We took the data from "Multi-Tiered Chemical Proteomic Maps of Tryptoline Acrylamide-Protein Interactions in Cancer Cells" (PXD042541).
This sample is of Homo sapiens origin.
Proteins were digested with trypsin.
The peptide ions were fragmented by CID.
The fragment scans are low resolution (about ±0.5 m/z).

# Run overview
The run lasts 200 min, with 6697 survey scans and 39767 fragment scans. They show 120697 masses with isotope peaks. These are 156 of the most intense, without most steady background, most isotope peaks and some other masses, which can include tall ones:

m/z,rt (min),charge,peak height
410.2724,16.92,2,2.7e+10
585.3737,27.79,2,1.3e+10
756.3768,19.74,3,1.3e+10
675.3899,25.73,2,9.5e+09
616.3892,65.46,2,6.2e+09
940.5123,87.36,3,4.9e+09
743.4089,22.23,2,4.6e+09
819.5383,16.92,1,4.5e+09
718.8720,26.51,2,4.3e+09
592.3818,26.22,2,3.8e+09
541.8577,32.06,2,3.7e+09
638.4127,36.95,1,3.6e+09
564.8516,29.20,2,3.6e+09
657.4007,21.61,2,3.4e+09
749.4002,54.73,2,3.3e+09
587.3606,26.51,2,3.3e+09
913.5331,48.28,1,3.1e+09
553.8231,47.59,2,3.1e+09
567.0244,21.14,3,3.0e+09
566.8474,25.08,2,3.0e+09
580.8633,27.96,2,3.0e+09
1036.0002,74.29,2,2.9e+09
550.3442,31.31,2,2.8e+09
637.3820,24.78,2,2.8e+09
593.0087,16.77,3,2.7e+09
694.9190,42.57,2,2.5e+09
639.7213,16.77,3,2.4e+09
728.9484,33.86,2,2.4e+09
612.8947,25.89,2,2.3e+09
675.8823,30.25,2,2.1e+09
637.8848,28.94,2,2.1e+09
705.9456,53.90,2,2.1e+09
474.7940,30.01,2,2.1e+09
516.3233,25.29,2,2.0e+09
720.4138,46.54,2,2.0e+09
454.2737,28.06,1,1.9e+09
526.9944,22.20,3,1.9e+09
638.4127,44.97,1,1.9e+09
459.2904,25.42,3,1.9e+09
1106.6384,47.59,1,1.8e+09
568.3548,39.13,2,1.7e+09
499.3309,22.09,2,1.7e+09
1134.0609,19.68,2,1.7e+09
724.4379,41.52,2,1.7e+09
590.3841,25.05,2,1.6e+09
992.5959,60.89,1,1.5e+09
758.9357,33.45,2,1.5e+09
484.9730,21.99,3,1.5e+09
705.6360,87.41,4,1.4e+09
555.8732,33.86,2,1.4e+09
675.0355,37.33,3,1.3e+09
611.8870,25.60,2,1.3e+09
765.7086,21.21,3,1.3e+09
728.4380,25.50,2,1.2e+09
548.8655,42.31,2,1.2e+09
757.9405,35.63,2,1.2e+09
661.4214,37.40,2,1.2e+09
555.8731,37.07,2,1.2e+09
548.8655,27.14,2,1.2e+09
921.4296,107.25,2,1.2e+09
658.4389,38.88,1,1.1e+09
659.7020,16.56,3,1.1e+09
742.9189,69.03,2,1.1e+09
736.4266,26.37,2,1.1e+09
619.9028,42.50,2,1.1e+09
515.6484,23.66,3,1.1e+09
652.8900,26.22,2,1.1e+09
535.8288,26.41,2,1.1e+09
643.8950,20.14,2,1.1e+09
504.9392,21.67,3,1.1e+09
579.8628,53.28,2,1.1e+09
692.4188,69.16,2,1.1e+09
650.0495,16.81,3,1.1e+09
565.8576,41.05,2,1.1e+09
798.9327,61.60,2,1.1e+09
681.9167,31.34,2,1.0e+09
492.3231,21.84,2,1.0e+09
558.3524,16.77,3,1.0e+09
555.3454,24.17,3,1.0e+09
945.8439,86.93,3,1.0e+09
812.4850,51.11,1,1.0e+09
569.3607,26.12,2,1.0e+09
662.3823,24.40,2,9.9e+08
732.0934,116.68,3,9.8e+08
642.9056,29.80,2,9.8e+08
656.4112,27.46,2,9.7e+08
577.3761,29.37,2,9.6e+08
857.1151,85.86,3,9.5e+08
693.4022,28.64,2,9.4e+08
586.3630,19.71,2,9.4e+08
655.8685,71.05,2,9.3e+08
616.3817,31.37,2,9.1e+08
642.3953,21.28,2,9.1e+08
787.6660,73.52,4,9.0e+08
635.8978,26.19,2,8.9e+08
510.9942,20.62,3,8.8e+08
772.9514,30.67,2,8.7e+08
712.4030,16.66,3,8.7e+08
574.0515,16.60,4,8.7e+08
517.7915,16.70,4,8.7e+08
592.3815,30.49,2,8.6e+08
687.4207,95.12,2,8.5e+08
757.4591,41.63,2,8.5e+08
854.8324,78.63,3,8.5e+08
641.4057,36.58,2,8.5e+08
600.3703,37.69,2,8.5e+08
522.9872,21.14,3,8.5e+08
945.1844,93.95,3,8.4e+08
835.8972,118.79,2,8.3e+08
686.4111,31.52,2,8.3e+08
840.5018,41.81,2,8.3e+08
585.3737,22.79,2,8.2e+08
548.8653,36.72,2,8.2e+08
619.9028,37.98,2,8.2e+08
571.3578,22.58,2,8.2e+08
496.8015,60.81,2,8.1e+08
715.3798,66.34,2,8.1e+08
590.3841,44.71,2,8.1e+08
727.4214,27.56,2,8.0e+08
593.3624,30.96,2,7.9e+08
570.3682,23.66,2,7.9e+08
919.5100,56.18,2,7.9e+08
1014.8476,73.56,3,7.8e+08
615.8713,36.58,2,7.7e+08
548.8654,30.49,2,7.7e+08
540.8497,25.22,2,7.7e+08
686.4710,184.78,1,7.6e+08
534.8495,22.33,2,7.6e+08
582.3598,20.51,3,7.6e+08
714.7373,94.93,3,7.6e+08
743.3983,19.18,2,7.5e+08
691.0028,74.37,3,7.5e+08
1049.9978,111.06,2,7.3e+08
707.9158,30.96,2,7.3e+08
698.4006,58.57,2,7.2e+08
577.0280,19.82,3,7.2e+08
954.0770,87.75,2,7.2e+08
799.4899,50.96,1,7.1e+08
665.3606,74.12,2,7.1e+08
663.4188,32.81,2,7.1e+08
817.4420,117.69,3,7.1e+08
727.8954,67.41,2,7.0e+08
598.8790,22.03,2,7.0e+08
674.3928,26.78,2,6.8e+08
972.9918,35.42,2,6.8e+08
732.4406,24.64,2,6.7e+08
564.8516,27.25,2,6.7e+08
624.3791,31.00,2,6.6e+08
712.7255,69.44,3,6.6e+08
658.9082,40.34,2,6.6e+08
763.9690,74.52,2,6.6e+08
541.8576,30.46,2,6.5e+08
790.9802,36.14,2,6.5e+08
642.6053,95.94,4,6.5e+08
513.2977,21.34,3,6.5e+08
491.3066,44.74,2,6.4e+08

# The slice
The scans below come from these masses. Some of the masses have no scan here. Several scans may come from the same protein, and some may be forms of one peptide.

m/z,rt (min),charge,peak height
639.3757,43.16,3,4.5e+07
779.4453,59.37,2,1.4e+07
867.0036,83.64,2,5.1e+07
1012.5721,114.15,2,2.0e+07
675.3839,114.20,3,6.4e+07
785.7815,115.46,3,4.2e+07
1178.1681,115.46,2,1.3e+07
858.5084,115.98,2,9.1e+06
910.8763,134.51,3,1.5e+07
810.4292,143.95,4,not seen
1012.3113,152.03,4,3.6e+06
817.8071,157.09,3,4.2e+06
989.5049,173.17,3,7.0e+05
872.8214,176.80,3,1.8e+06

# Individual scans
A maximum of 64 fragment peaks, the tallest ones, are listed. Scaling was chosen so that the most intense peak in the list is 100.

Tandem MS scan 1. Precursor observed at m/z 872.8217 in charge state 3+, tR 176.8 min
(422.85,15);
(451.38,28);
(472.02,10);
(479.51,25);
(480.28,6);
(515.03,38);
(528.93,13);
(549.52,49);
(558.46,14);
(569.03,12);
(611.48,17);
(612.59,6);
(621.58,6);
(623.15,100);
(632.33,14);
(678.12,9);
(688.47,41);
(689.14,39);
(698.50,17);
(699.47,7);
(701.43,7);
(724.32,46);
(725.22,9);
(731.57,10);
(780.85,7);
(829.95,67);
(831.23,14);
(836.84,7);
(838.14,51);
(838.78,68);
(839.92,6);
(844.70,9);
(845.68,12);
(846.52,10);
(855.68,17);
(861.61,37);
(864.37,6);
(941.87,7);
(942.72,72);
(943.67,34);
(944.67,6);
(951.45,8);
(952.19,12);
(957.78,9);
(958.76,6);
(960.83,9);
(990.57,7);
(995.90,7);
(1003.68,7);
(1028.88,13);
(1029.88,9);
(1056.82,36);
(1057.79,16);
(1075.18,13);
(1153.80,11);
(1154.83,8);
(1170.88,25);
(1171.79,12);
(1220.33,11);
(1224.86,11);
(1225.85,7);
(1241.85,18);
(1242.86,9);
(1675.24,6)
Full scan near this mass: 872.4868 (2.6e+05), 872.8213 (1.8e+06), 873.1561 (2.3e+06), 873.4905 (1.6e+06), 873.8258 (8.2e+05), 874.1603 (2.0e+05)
Peptide: [TMTpro]-NAIQLLASFLANNPFSC[Carbamidomethyl]K[TMTpro] (confidence 99%)
Source protein: Condensin complex subunit 1 (NCAPD2, Q15021)
Fragment ions:
y1 +K[TMTpro]	451.38
y2 +C[Carbamidomethyl]	611.48
y3 +S	698.50
y4 +F	845.68
y5 +P	942.72
y5^2+	472.02
y6 +N	1056.82
y6^2+	528.93
y7 +N	1170.88
y8 +A	1241.85
y8^2+	621.58
y9^2+ +L	678.12
b4	731.57
b5 +L	844.70
b6 +L	957.78
b6^2+	479.51
b7 +A	1028.88
b7^2+	515.03
b9^2+ +SF	632.33
b10^2+ +L	688.47
b11^2+ +A	724.32
b13 +NN	1675.24
b13^2+	838.14
b16^2+ +PFS	1003.68
y7-NH3	1153.80
y8-NH3	1224.86
b9-H2O^2+	623.15
b15-H2O^2+	951.45
y2 isotope	612.59
y3 isotope	699.47
b6 isotope	958.76
b7 isotope	1029.88
y6 isotope	1057.79
y7-NH3 isotope	1154.83
y7 isotope	1171.79
y8-NH3 isotope	1225.85
y8 isotope	1242.86

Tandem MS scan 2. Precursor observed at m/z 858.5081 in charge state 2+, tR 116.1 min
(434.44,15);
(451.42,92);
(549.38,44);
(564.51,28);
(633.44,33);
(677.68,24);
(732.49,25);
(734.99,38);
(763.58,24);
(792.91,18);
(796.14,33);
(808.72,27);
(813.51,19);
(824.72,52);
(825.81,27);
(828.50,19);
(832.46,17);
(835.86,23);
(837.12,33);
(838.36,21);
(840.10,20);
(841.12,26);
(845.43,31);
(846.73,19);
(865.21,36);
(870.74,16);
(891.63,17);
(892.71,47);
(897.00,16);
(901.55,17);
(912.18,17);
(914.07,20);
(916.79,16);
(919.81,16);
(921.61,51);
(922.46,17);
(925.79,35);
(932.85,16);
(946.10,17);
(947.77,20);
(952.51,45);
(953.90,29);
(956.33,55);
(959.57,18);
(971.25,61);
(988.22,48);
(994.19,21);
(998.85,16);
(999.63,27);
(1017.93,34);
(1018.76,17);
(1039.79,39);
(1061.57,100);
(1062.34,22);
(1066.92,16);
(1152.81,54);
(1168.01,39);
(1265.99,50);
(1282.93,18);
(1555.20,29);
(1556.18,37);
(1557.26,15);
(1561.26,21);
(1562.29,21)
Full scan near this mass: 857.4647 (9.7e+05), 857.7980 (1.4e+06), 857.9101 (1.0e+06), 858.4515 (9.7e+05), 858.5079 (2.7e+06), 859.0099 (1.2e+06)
Peptide: [TMTpro]-EDTLQ[Deamidated]FLIK[TMTpro] (confidence 98%)
Source protein: Condensin complex subunit 1 (NCAPD2, Q15021)
Fragment ions:
y1 +K[TMTpro]	451.42
y2 +I	564.51
y3 +L	677.68
y4 +F	824.72
y5 +Q[Deamidated]	953.90
y6 +L	1066.92
y7 +T	1168.01
y8 +D	1282.93
b1 +[TMTpro]-E	434.44
b2 +D	549.38
b4 +TL	763.58
b5 +Q[Deamidated]	892.71
b6 +F	1039.79
b7 +L	1152.81
b8 +I	1265.99
y4 isotope	825.81

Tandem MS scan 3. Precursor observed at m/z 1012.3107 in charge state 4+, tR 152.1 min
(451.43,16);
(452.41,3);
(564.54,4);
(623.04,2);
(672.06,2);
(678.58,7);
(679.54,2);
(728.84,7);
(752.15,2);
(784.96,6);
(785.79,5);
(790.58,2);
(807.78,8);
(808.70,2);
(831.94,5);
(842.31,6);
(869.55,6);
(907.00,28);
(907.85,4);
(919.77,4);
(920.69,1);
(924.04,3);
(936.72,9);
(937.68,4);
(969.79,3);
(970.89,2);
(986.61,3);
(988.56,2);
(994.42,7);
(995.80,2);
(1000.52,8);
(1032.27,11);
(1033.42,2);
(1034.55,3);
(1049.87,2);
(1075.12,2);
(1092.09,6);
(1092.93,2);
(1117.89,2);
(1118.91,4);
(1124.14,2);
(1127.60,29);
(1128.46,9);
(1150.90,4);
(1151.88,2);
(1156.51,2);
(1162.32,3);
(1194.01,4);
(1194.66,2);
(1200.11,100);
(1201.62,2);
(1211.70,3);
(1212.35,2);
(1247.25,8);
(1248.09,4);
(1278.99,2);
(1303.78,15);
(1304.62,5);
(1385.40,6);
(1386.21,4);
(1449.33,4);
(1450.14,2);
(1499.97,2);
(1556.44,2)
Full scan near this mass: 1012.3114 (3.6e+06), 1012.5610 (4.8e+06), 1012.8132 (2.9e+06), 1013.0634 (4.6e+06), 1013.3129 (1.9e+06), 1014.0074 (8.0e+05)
Peptide: [TMTpro]-YIK[TMTpro]DDVILNEPSADAPAALYQTIEENIK[TMTpro] (confidence 99%)
Source protein: Integral membrane protein 2B (ITM2B, Q9Y287)
Fragment ions:
y1 +K[TMTpro]	451.43
y2 +I	564.54
y3 +N	678.58
y4 +E	807.78
y5 +E	936.72
y6 +I	1049.87
y7 +T	1150.90
b9^2+	842.31
b10^2+ +E	907.00
b15^2+	1127.60
b3-H2O	995.80
y1 isotope	452.41
y3 isotope	679.54
y4 isotope	808.70
y5 isotope	937.68
y7 isotope	1151.88

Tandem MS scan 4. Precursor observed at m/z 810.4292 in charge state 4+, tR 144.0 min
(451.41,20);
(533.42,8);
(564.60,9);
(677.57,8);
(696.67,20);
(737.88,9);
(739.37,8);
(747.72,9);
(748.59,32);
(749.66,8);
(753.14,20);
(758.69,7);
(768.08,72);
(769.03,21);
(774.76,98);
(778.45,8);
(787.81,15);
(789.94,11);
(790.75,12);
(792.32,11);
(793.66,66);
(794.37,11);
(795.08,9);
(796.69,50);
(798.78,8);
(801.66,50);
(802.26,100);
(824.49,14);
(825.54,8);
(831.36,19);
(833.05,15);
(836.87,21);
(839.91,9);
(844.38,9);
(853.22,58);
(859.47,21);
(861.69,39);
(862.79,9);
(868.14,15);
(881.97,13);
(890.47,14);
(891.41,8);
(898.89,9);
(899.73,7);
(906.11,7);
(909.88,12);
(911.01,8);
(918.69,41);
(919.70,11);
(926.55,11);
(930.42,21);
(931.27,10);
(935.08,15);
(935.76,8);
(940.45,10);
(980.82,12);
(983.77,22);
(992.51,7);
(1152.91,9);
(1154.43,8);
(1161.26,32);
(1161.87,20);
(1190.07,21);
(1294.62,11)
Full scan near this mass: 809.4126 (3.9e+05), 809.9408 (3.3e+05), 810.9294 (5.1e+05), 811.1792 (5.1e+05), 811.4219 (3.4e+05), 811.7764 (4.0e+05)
Peptide: [TMTpro]-VESGALGPEENFLSLDDILMSHEK[TMTpro] (confidence 99%)
Source protein: DNA replication complex GINS protein PSF3 (GINS3, Q9BRX5)
Fragment ions:
y1 +K[TMTpro]	451.41
y5	935.76
y7 +IL	1161.87
y9^2+ +DD	696.67
y10^2+ +L	753.14
y11^2+ +S	796.69
y12^2+ +L	853.22
y13^2+ +F	926.55
y14^2+ +N	983.77
y17^2+ +PEE	1161.26
y17^3+	774.76
y18^2+ +G	1190.07
y18^3+	793.66
b2 +[TMTpro]-VE	533.42
b4 +SG	677.57
b5 +A	748.59
b6 +L	861.69
b7 +G	918.69
b12^2+	768.08
b13^2+ +L	824.49
b5 isotope	749.66
b6 isotope	862.79
b7 isotope	919.70

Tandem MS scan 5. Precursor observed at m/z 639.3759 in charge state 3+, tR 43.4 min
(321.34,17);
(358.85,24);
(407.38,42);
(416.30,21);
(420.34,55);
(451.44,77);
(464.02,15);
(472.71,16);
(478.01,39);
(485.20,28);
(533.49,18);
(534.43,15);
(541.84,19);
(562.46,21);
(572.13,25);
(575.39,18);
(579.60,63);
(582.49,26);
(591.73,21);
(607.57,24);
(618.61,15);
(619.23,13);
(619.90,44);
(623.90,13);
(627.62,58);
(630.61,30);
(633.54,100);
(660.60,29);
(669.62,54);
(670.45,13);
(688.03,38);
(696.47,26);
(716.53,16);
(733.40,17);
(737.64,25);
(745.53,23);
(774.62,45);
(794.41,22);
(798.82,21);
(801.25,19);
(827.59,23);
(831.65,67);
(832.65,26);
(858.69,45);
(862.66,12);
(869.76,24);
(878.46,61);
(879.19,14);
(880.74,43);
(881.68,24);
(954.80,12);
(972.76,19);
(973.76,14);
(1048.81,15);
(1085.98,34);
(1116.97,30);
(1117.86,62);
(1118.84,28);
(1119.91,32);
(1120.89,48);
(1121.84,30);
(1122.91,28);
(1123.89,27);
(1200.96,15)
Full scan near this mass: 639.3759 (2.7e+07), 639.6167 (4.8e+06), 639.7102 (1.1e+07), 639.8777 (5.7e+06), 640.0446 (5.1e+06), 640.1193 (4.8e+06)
Peptide: [TMTpro]-LLENPTIN[Deamidated]HQK[TMTpro] (confidence 99%)
Source protein: Condensin complex subunit 1 (NCAPD2, Q15021)
Fragment ions:
y1 +K[TMTpro]	451.44
y2 +Q	579.60
y3 +H	716.53
y3^2+	358.85
y4 +N[Deamidated]	831.65
y7^2+ +PTI	572.13
b3 +[TMTpro]-LLE	660.60
b4 +N	774.62
b6 +PT	972.76
b8 +IN[Deamidated]	1200.96
b9^2+ +H	669.62
y2-NH3	562.46
b6-H2O^2+	478.01
prec-H2O^3+	633.54
y4 isotope	832.65
b6 isotope	973.76

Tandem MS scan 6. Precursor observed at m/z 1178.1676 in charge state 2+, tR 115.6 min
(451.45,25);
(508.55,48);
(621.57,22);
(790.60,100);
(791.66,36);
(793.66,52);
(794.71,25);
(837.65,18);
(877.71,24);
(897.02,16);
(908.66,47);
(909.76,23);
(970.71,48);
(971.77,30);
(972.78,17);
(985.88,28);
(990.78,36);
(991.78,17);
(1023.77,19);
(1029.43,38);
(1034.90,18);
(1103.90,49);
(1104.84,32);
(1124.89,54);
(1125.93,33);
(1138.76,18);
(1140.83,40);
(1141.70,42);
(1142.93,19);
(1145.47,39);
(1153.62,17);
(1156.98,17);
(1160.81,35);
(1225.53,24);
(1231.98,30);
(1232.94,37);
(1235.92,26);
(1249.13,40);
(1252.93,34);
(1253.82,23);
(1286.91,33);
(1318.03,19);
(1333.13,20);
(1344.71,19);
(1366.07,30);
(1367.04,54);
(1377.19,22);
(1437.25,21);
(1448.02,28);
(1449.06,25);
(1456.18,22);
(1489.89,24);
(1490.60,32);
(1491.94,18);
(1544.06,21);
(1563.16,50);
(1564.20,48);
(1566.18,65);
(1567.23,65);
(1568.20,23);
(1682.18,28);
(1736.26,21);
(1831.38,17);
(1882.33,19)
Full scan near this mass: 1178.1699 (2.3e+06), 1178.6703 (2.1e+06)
Peptide: [TMTpro]-GLTVDSILQTDDATLGK[TMTpro] (confidence 99%)
Source protein: Endonuclease III-like protein 1 (NTHL1, P78549)
Fragment ions:
y1 +K[TMTpro]	451.45
y2 +G	508.55
y3 +L	621.57
y5 +AT	793.66
y6 +D	908.66
y7 +D	1023.77
y8 +T	1124.89
y9 +Q	1252.93
y10 +L	1366.07
y12 +SI	1566.18
b5	790.60
b6 +S	877.71
b7 +I	990.78
b8 +L	1103.90
b9 +Q	1231.98
b10 +T	1333.13
b11 +D	1448.02
b12 +D	1563.16
y9-NH3	1235.92
b5 isotope	791.66
y5 isotope	794.71
y6 isotope	909.76
b7 isotope	991.78
b8 isotope	1104.84
y8 isotope	1125.93
y9 isotope	1253.82
b11 isotope	1449.06
b12 isotope	1564.20
y12 isotope	1567.23

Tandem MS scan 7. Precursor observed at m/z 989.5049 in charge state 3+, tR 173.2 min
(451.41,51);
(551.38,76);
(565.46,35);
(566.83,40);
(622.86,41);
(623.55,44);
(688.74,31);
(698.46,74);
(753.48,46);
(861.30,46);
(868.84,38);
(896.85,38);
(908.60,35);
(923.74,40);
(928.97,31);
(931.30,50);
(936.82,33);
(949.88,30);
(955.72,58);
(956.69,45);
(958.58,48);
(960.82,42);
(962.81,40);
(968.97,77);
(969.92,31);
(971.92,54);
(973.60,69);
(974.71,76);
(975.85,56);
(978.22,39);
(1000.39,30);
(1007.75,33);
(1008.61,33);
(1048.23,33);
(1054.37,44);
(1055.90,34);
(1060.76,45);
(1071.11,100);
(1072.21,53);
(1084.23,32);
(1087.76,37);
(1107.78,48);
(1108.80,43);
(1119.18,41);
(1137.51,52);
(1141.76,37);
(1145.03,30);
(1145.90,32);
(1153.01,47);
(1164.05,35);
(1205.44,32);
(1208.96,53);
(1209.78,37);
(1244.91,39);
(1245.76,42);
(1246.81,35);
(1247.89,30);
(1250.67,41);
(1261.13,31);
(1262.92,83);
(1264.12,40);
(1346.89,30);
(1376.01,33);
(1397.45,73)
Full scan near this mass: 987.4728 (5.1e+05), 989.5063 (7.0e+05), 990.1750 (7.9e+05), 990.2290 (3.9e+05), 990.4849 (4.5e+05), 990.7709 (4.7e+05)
Peptide: [TMTpro]-AEITELSTILEESGSQFEFTQFR (confidence 90%)
Source protein: Breast cancer type 2 susceptibility protein (BRCA2, P51587)
Fragment ions:
y4	551.38
y5 +F	698.46
y7 +FE	974.71
b9	1262.92
b10 +L	1376.01
b13^2+ +EES	861.30
b19^2+	1208.96
y7 isotope	975.85

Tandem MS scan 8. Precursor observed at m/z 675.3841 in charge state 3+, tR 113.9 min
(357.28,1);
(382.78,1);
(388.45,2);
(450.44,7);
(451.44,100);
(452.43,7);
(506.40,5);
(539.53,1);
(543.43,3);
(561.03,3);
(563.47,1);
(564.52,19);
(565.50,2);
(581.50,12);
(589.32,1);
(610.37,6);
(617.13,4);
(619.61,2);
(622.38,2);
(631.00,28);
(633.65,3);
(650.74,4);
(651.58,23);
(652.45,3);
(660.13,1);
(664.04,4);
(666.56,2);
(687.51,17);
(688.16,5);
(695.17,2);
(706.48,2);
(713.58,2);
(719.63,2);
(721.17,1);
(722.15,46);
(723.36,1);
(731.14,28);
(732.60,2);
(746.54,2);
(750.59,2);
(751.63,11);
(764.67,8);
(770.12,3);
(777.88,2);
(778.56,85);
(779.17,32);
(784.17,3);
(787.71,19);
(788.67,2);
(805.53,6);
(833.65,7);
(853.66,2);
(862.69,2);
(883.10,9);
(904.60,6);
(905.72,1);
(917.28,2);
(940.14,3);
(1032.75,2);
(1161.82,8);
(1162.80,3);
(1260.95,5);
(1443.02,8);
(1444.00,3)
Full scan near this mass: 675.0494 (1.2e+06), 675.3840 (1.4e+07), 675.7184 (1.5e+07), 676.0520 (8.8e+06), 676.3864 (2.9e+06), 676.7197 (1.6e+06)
Peptide: SGGVNQYVVQEVLSIK[TMTpro] (confidence 99%)
Source protein: Condensin complex subunit 1 (NCAPD2, Q15021)
Fragment ions:
y1 +K[TMTpro]	451.44
y2 +I	564.52
y3 +S	651.58
y4 +L	764.67
y7^2+ +QEV	561.03
b6	543.43
b7 +Y	706.48
b8 +V	805.53
b9 +V	904.60
b10 +Q	1032.75
b11 +E	1161.82
b11^2+	581.50
b12^2+ +V	631.00
b13^2+ +L	687.51
b14^2+ +S	731.14
b15^2+ +I	787.71
y3-H2O	633.65
y10-H2O^2+	732.60
y12-H2O^2+	853.66
b14-H2O^2+	722.15
b15-H2O^2+	778.56
y1 isotope	452.43
y2 isotope	565.50
y3 isotope	652.45
b9 isotope	905.72
b11 isotope	1162.80

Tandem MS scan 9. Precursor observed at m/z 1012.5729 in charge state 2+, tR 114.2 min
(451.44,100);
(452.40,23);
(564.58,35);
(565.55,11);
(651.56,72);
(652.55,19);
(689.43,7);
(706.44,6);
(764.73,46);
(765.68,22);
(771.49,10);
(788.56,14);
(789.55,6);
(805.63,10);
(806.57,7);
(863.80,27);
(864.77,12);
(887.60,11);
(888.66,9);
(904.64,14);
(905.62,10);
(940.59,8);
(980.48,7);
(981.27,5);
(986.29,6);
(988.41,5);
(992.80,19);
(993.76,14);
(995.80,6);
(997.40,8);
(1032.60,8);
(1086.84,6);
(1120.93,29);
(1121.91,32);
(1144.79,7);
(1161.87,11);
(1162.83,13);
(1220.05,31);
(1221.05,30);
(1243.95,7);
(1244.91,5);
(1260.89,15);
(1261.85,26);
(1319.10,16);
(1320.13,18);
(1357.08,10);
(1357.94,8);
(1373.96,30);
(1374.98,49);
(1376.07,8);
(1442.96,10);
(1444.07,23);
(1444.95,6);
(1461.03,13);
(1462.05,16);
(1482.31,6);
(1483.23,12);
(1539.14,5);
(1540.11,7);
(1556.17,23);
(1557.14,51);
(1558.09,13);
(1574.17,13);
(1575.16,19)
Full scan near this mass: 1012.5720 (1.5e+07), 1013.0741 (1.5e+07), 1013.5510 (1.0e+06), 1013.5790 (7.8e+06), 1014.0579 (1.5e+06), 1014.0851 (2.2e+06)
The same neutral mass as scan 8, in a different charge state and at about the same time. The peaks in common include that scan's b8, b9, b10, b11, y1, y2, y3 and y4.
Peptide: SGGVNQYVVQEVLSIK[TMTpro] (confidence 99%)
Source protein: Condensin complex subunit 1 (NCAPD2, Q15021)
Fragment ions:
y1 +K[TMTpro]	451.44
y2 +I	564.58
y3 +S	651.56
y4 +L	764.73
y5 +V	863.80
y6 +E	992.80
y7 +Q	1120.93
y8 +V	1220.05
y9 +V	1319.10
y10 +Y	1482.31
b7	706.44
b8 +V	805.63
b9 +V	904.64
b10 +Q	1032.60
b11 +E	1161.87
b12 +V	1260.89
b13 +L	1373.96
b14 +S	1461.03
b15 +I	1574.17
b7-NH3	689.43
b8-NH3	788.56
b9-NH3	887.60
b11-NH3	1144.79
b12-NH3	1243.95
b14-H2O	1442.96
y1 isotope	452.40
y2 isotope	565.55
y3 isotope	652.55
y4 isotope	765.68
b8-NH3 isotope	789.55
b8 isotope	806.57
y5 isotope	864.77
b9 isotope	905.62
y6 isotope	993.76
y8 isotope	1221.05
b12-NH3 isotope	1244.91

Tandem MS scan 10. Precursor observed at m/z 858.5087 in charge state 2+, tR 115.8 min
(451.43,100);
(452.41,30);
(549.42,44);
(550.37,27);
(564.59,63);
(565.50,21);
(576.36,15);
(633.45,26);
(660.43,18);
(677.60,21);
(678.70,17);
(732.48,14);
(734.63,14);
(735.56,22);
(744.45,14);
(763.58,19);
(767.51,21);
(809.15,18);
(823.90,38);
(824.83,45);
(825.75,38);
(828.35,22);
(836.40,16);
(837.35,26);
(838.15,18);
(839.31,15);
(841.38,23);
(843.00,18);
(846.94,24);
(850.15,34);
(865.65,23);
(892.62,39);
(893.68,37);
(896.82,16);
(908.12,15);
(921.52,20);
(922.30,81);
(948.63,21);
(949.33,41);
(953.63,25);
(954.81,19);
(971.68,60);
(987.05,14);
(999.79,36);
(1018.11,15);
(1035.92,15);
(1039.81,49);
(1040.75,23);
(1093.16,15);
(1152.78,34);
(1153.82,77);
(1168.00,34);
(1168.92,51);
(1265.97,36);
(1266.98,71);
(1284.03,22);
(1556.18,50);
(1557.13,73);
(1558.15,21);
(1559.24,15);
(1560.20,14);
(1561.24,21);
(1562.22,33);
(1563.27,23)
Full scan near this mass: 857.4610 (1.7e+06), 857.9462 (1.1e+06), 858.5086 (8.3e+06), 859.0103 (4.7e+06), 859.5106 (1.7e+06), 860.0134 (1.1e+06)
The same precursor as scan 2 and at about the same time. Shared peaks include that scan's b7, b8, y1, y2, y3, y4, y5 and y7.
Peptide: [TMTpro]-EDTLQ[Deamidated]FLIK[TMTpro] (confidence 99%)
Source protein: Condensin complex subunit 1 (NCAPD2, Q15021)
Fragment ions:
y1 +K[TMTpro]	451.43
y2 +I	564.59
y3 +L	677.60
y4 +F	824.83
y5 +Q[Deamidated]	953.63
y7 +TL	1168.00
b2 +[TMTpro]-ED	549.42
b4 +TL	763.58
b5 +Q[Deamidated]	892.62
b6 +F	1039.81
b7 +L	1152.78
b8 +I	1265.97
y1 isotope	452.41
y2 isotope	565.50
b6 isotope	1040.75

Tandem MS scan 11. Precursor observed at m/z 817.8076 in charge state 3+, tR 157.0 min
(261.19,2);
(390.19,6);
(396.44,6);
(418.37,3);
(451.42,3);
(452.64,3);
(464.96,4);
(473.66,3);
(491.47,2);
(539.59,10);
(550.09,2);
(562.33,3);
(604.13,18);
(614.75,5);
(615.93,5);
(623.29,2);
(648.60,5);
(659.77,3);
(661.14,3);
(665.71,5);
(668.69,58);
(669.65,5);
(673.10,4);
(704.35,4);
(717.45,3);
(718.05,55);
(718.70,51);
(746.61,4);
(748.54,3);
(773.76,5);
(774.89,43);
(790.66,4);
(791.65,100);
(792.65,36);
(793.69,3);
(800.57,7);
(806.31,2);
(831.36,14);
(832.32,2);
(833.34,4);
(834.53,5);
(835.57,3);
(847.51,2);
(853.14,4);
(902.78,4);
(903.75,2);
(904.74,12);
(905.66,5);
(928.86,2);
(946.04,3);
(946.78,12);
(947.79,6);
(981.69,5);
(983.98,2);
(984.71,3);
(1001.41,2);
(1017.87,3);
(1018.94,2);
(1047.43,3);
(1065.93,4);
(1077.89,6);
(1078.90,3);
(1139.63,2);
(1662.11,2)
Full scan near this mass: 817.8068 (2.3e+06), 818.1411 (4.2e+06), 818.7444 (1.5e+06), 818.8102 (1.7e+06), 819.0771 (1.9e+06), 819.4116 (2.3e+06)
Peptide: [TMTpro]-LSQLSIMEEVLIPDQK[TMTpro] (confidence 99%)
Source protein: F-box/LRR-repeat protein 3 (FBXL3, Q9UKT7)
Fragment ions:
y1 +K[TMTpro]	451.42
y4 +PDQ	791.65
y4^2+	396.44
y5 +I	904.74
b1 +[TMTpro]-L	418.37
b4 +SQL	746.61
b6 +SI	946.78
b7 +M	1077.89
b7^2+	539.59
b8^2+ +E	604.13
b9^2+ +E	668.69
b10^2+ +V	718.05
b11^2+ +L	774.89
b12^2+ +I	831.36
b15^2+ +PDQ	1001.41
y4 isotope	792.65
y5 isotope	905.66
b6 isotope	947.79
b7 isotope	1078.90

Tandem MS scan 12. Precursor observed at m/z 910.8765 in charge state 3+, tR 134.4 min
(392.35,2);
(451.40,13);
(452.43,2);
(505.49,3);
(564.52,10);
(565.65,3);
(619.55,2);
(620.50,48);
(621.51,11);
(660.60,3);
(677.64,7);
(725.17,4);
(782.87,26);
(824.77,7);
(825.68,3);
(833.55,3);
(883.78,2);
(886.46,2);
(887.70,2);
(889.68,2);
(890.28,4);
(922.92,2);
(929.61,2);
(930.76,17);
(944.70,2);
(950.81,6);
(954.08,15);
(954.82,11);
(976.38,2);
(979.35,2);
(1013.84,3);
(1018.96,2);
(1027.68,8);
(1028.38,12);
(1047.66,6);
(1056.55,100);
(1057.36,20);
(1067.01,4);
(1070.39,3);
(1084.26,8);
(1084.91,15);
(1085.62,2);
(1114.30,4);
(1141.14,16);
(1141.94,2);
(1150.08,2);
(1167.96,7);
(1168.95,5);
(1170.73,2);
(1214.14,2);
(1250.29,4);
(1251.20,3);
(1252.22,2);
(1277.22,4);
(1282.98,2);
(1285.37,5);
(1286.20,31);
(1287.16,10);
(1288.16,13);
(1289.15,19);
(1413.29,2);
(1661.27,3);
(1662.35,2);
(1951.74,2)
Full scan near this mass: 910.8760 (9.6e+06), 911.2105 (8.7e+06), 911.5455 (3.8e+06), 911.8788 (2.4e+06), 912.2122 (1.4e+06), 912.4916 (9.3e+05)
Against scan 10, the neutral mass is about 1014.60 Da heavier. Shared peaks include scan 10's y1, y2, y3, y4 and y7.
Peptide: [TMTpro]-SIDPGLK[TMTpro]EDTLQ[Deamidated]FLIK[TMTpro] (confidence 70%); or anything else (confidence 30%)
Source protein: Condensin complex subunit 1 (NCAPD2, Q15021), if the peptide is right
Fragment ions:
y1 +K[TMTpro]	451.40
y2 +I	564.52
y3 +L	677.64
y4 +F	824.77
y7 +TLQ[Deamidated]	1167.96
y8 +D	1282.98
y10^2+ +K[TMTpro]E	922.92
y11^2+ +L	979.35
y13^2+ +PG	1056.55
b1 +[TMTpro]-S	392.35
b2 +I	505.49
b3 +D	620.50
b8^2+	725.17
b9^2+ +D	782.87
b11^2+ +TL	889.68
b12^2+ +Q[Deamidated]	954.08
b13^2+ +F	1027.68
b14^2+ +L	1084.26
b15^2+ +I	1141.14
y1 isotope	452.43
y2 isotope	565.65
b3 isotope	621.51
y4 isotope	825.68
y7 isotope	1168.95

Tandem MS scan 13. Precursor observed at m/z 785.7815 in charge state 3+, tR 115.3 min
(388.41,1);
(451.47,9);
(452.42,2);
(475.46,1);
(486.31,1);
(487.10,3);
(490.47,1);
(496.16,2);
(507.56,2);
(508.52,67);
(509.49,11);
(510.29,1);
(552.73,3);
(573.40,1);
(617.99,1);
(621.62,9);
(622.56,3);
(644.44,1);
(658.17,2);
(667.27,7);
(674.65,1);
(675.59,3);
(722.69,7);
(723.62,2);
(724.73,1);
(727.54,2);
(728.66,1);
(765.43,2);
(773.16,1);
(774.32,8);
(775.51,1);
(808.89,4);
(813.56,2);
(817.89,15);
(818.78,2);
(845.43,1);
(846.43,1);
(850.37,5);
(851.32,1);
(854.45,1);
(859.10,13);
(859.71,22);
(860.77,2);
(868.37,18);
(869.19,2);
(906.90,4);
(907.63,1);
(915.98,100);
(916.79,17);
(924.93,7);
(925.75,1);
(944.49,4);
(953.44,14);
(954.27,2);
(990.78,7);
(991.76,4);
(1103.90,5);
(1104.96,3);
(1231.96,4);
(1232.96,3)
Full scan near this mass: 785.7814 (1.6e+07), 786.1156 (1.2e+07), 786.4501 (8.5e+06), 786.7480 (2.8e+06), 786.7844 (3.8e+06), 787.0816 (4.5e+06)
The same neutral mass as scan 6, at another charge and at about the same time. Recurring here: scan 6's b7, b8, b9, y1, y2 and y3.
Peptide: [TMTpro]-GLTVDSILQTDDATLGK[TMTpro] (confidence 99%)
Source protein: Endonuclease III-like protein 1 (NTHL1, P78549)
Fragment ions:
y1 +K[TMTpro]	451.47
y2 +G	508.52
y3 +L	621.62
y4 +T	722.69
b4	675.59
b7 +DSI	990.78
b8 +L	1103.90
b8^2+	552.73
b9 +Q	1231.96
b10^2+ +T	667.27
b13^2+ +DDA	817.89
b14^2+ +T	868.37
b16^2+ +LG	953.44
b14-H2O^2+	859.10
b15-H2O^2+	915.98
y1 isotope	452.42
y2 isotope	509.49
y3 isotope	622.56
y4 isotope	723.62
b7 isotope	991.76
b8 isotope	1104.96
b9 isotope	1232.96

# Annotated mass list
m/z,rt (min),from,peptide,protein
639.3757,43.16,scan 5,[TMTpro]-LLENPTIN[Deamidated]HQK[TMTpro],NCAPD2
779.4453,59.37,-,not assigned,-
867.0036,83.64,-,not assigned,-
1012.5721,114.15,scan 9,SGGVNQYVVQEVLSIK[TMTpro],NCAPD2
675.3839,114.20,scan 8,SGGVNQYVVQEVLSIK[TMTpro],NCAPD2
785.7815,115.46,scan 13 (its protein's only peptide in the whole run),[TMTpro]-GLTVDSILQTDDATLGK[TMTpro],NTHL1 (rests on one peptide)
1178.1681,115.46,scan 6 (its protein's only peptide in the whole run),[TMTpro]-GLTVDSILQTDDATLGK[TMTpro],NTHL1 (rests on one peptide)
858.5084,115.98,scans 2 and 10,[TMTpro]-EDTLQ[Deamidated]FLIK[TMTpro],NCAPD2
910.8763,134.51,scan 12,[TMTpro]-SIDPGLK[TMTpro]EDTLQ[Deamidated]FLIK[TMTpro] (uncertain),"NCAPD2, if the peptide is right"
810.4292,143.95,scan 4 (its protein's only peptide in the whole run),[TMTpro]-VESGALGPEENFLSLDDILMSHEK[TMTpro],GINS3 (rests on one peptide)
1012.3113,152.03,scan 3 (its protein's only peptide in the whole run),[TMTpro]-YIK[TMTpro]DDVILNEPSADAPAALYQTIEENIK[TMTpro],ITM2B (rests on one peptide)
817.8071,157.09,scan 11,[TMTpro]-LSQLSIMEEVLIPDQK[TMTpro],FBXL3
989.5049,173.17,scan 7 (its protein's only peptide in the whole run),[TMTpro]-AEITELSTILEESGSQFEFTQFR,BRCA2 (rests on one peptide)
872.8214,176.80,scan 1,[TMTpro]-NAIQLLASFLANNPFSC[Carbamidomethyl]K[TMTpro],NCAPD2

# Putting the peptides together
- Scans 1, 2, 5, 8, 9 and 10: 4 peptides of Condensin complex subunit 1 (NCAPD2, Q15021). These scans cover residues 20-35, 79-87, 205-215 and 423-440 of its 1401 residues. Scan 12 may belong here too.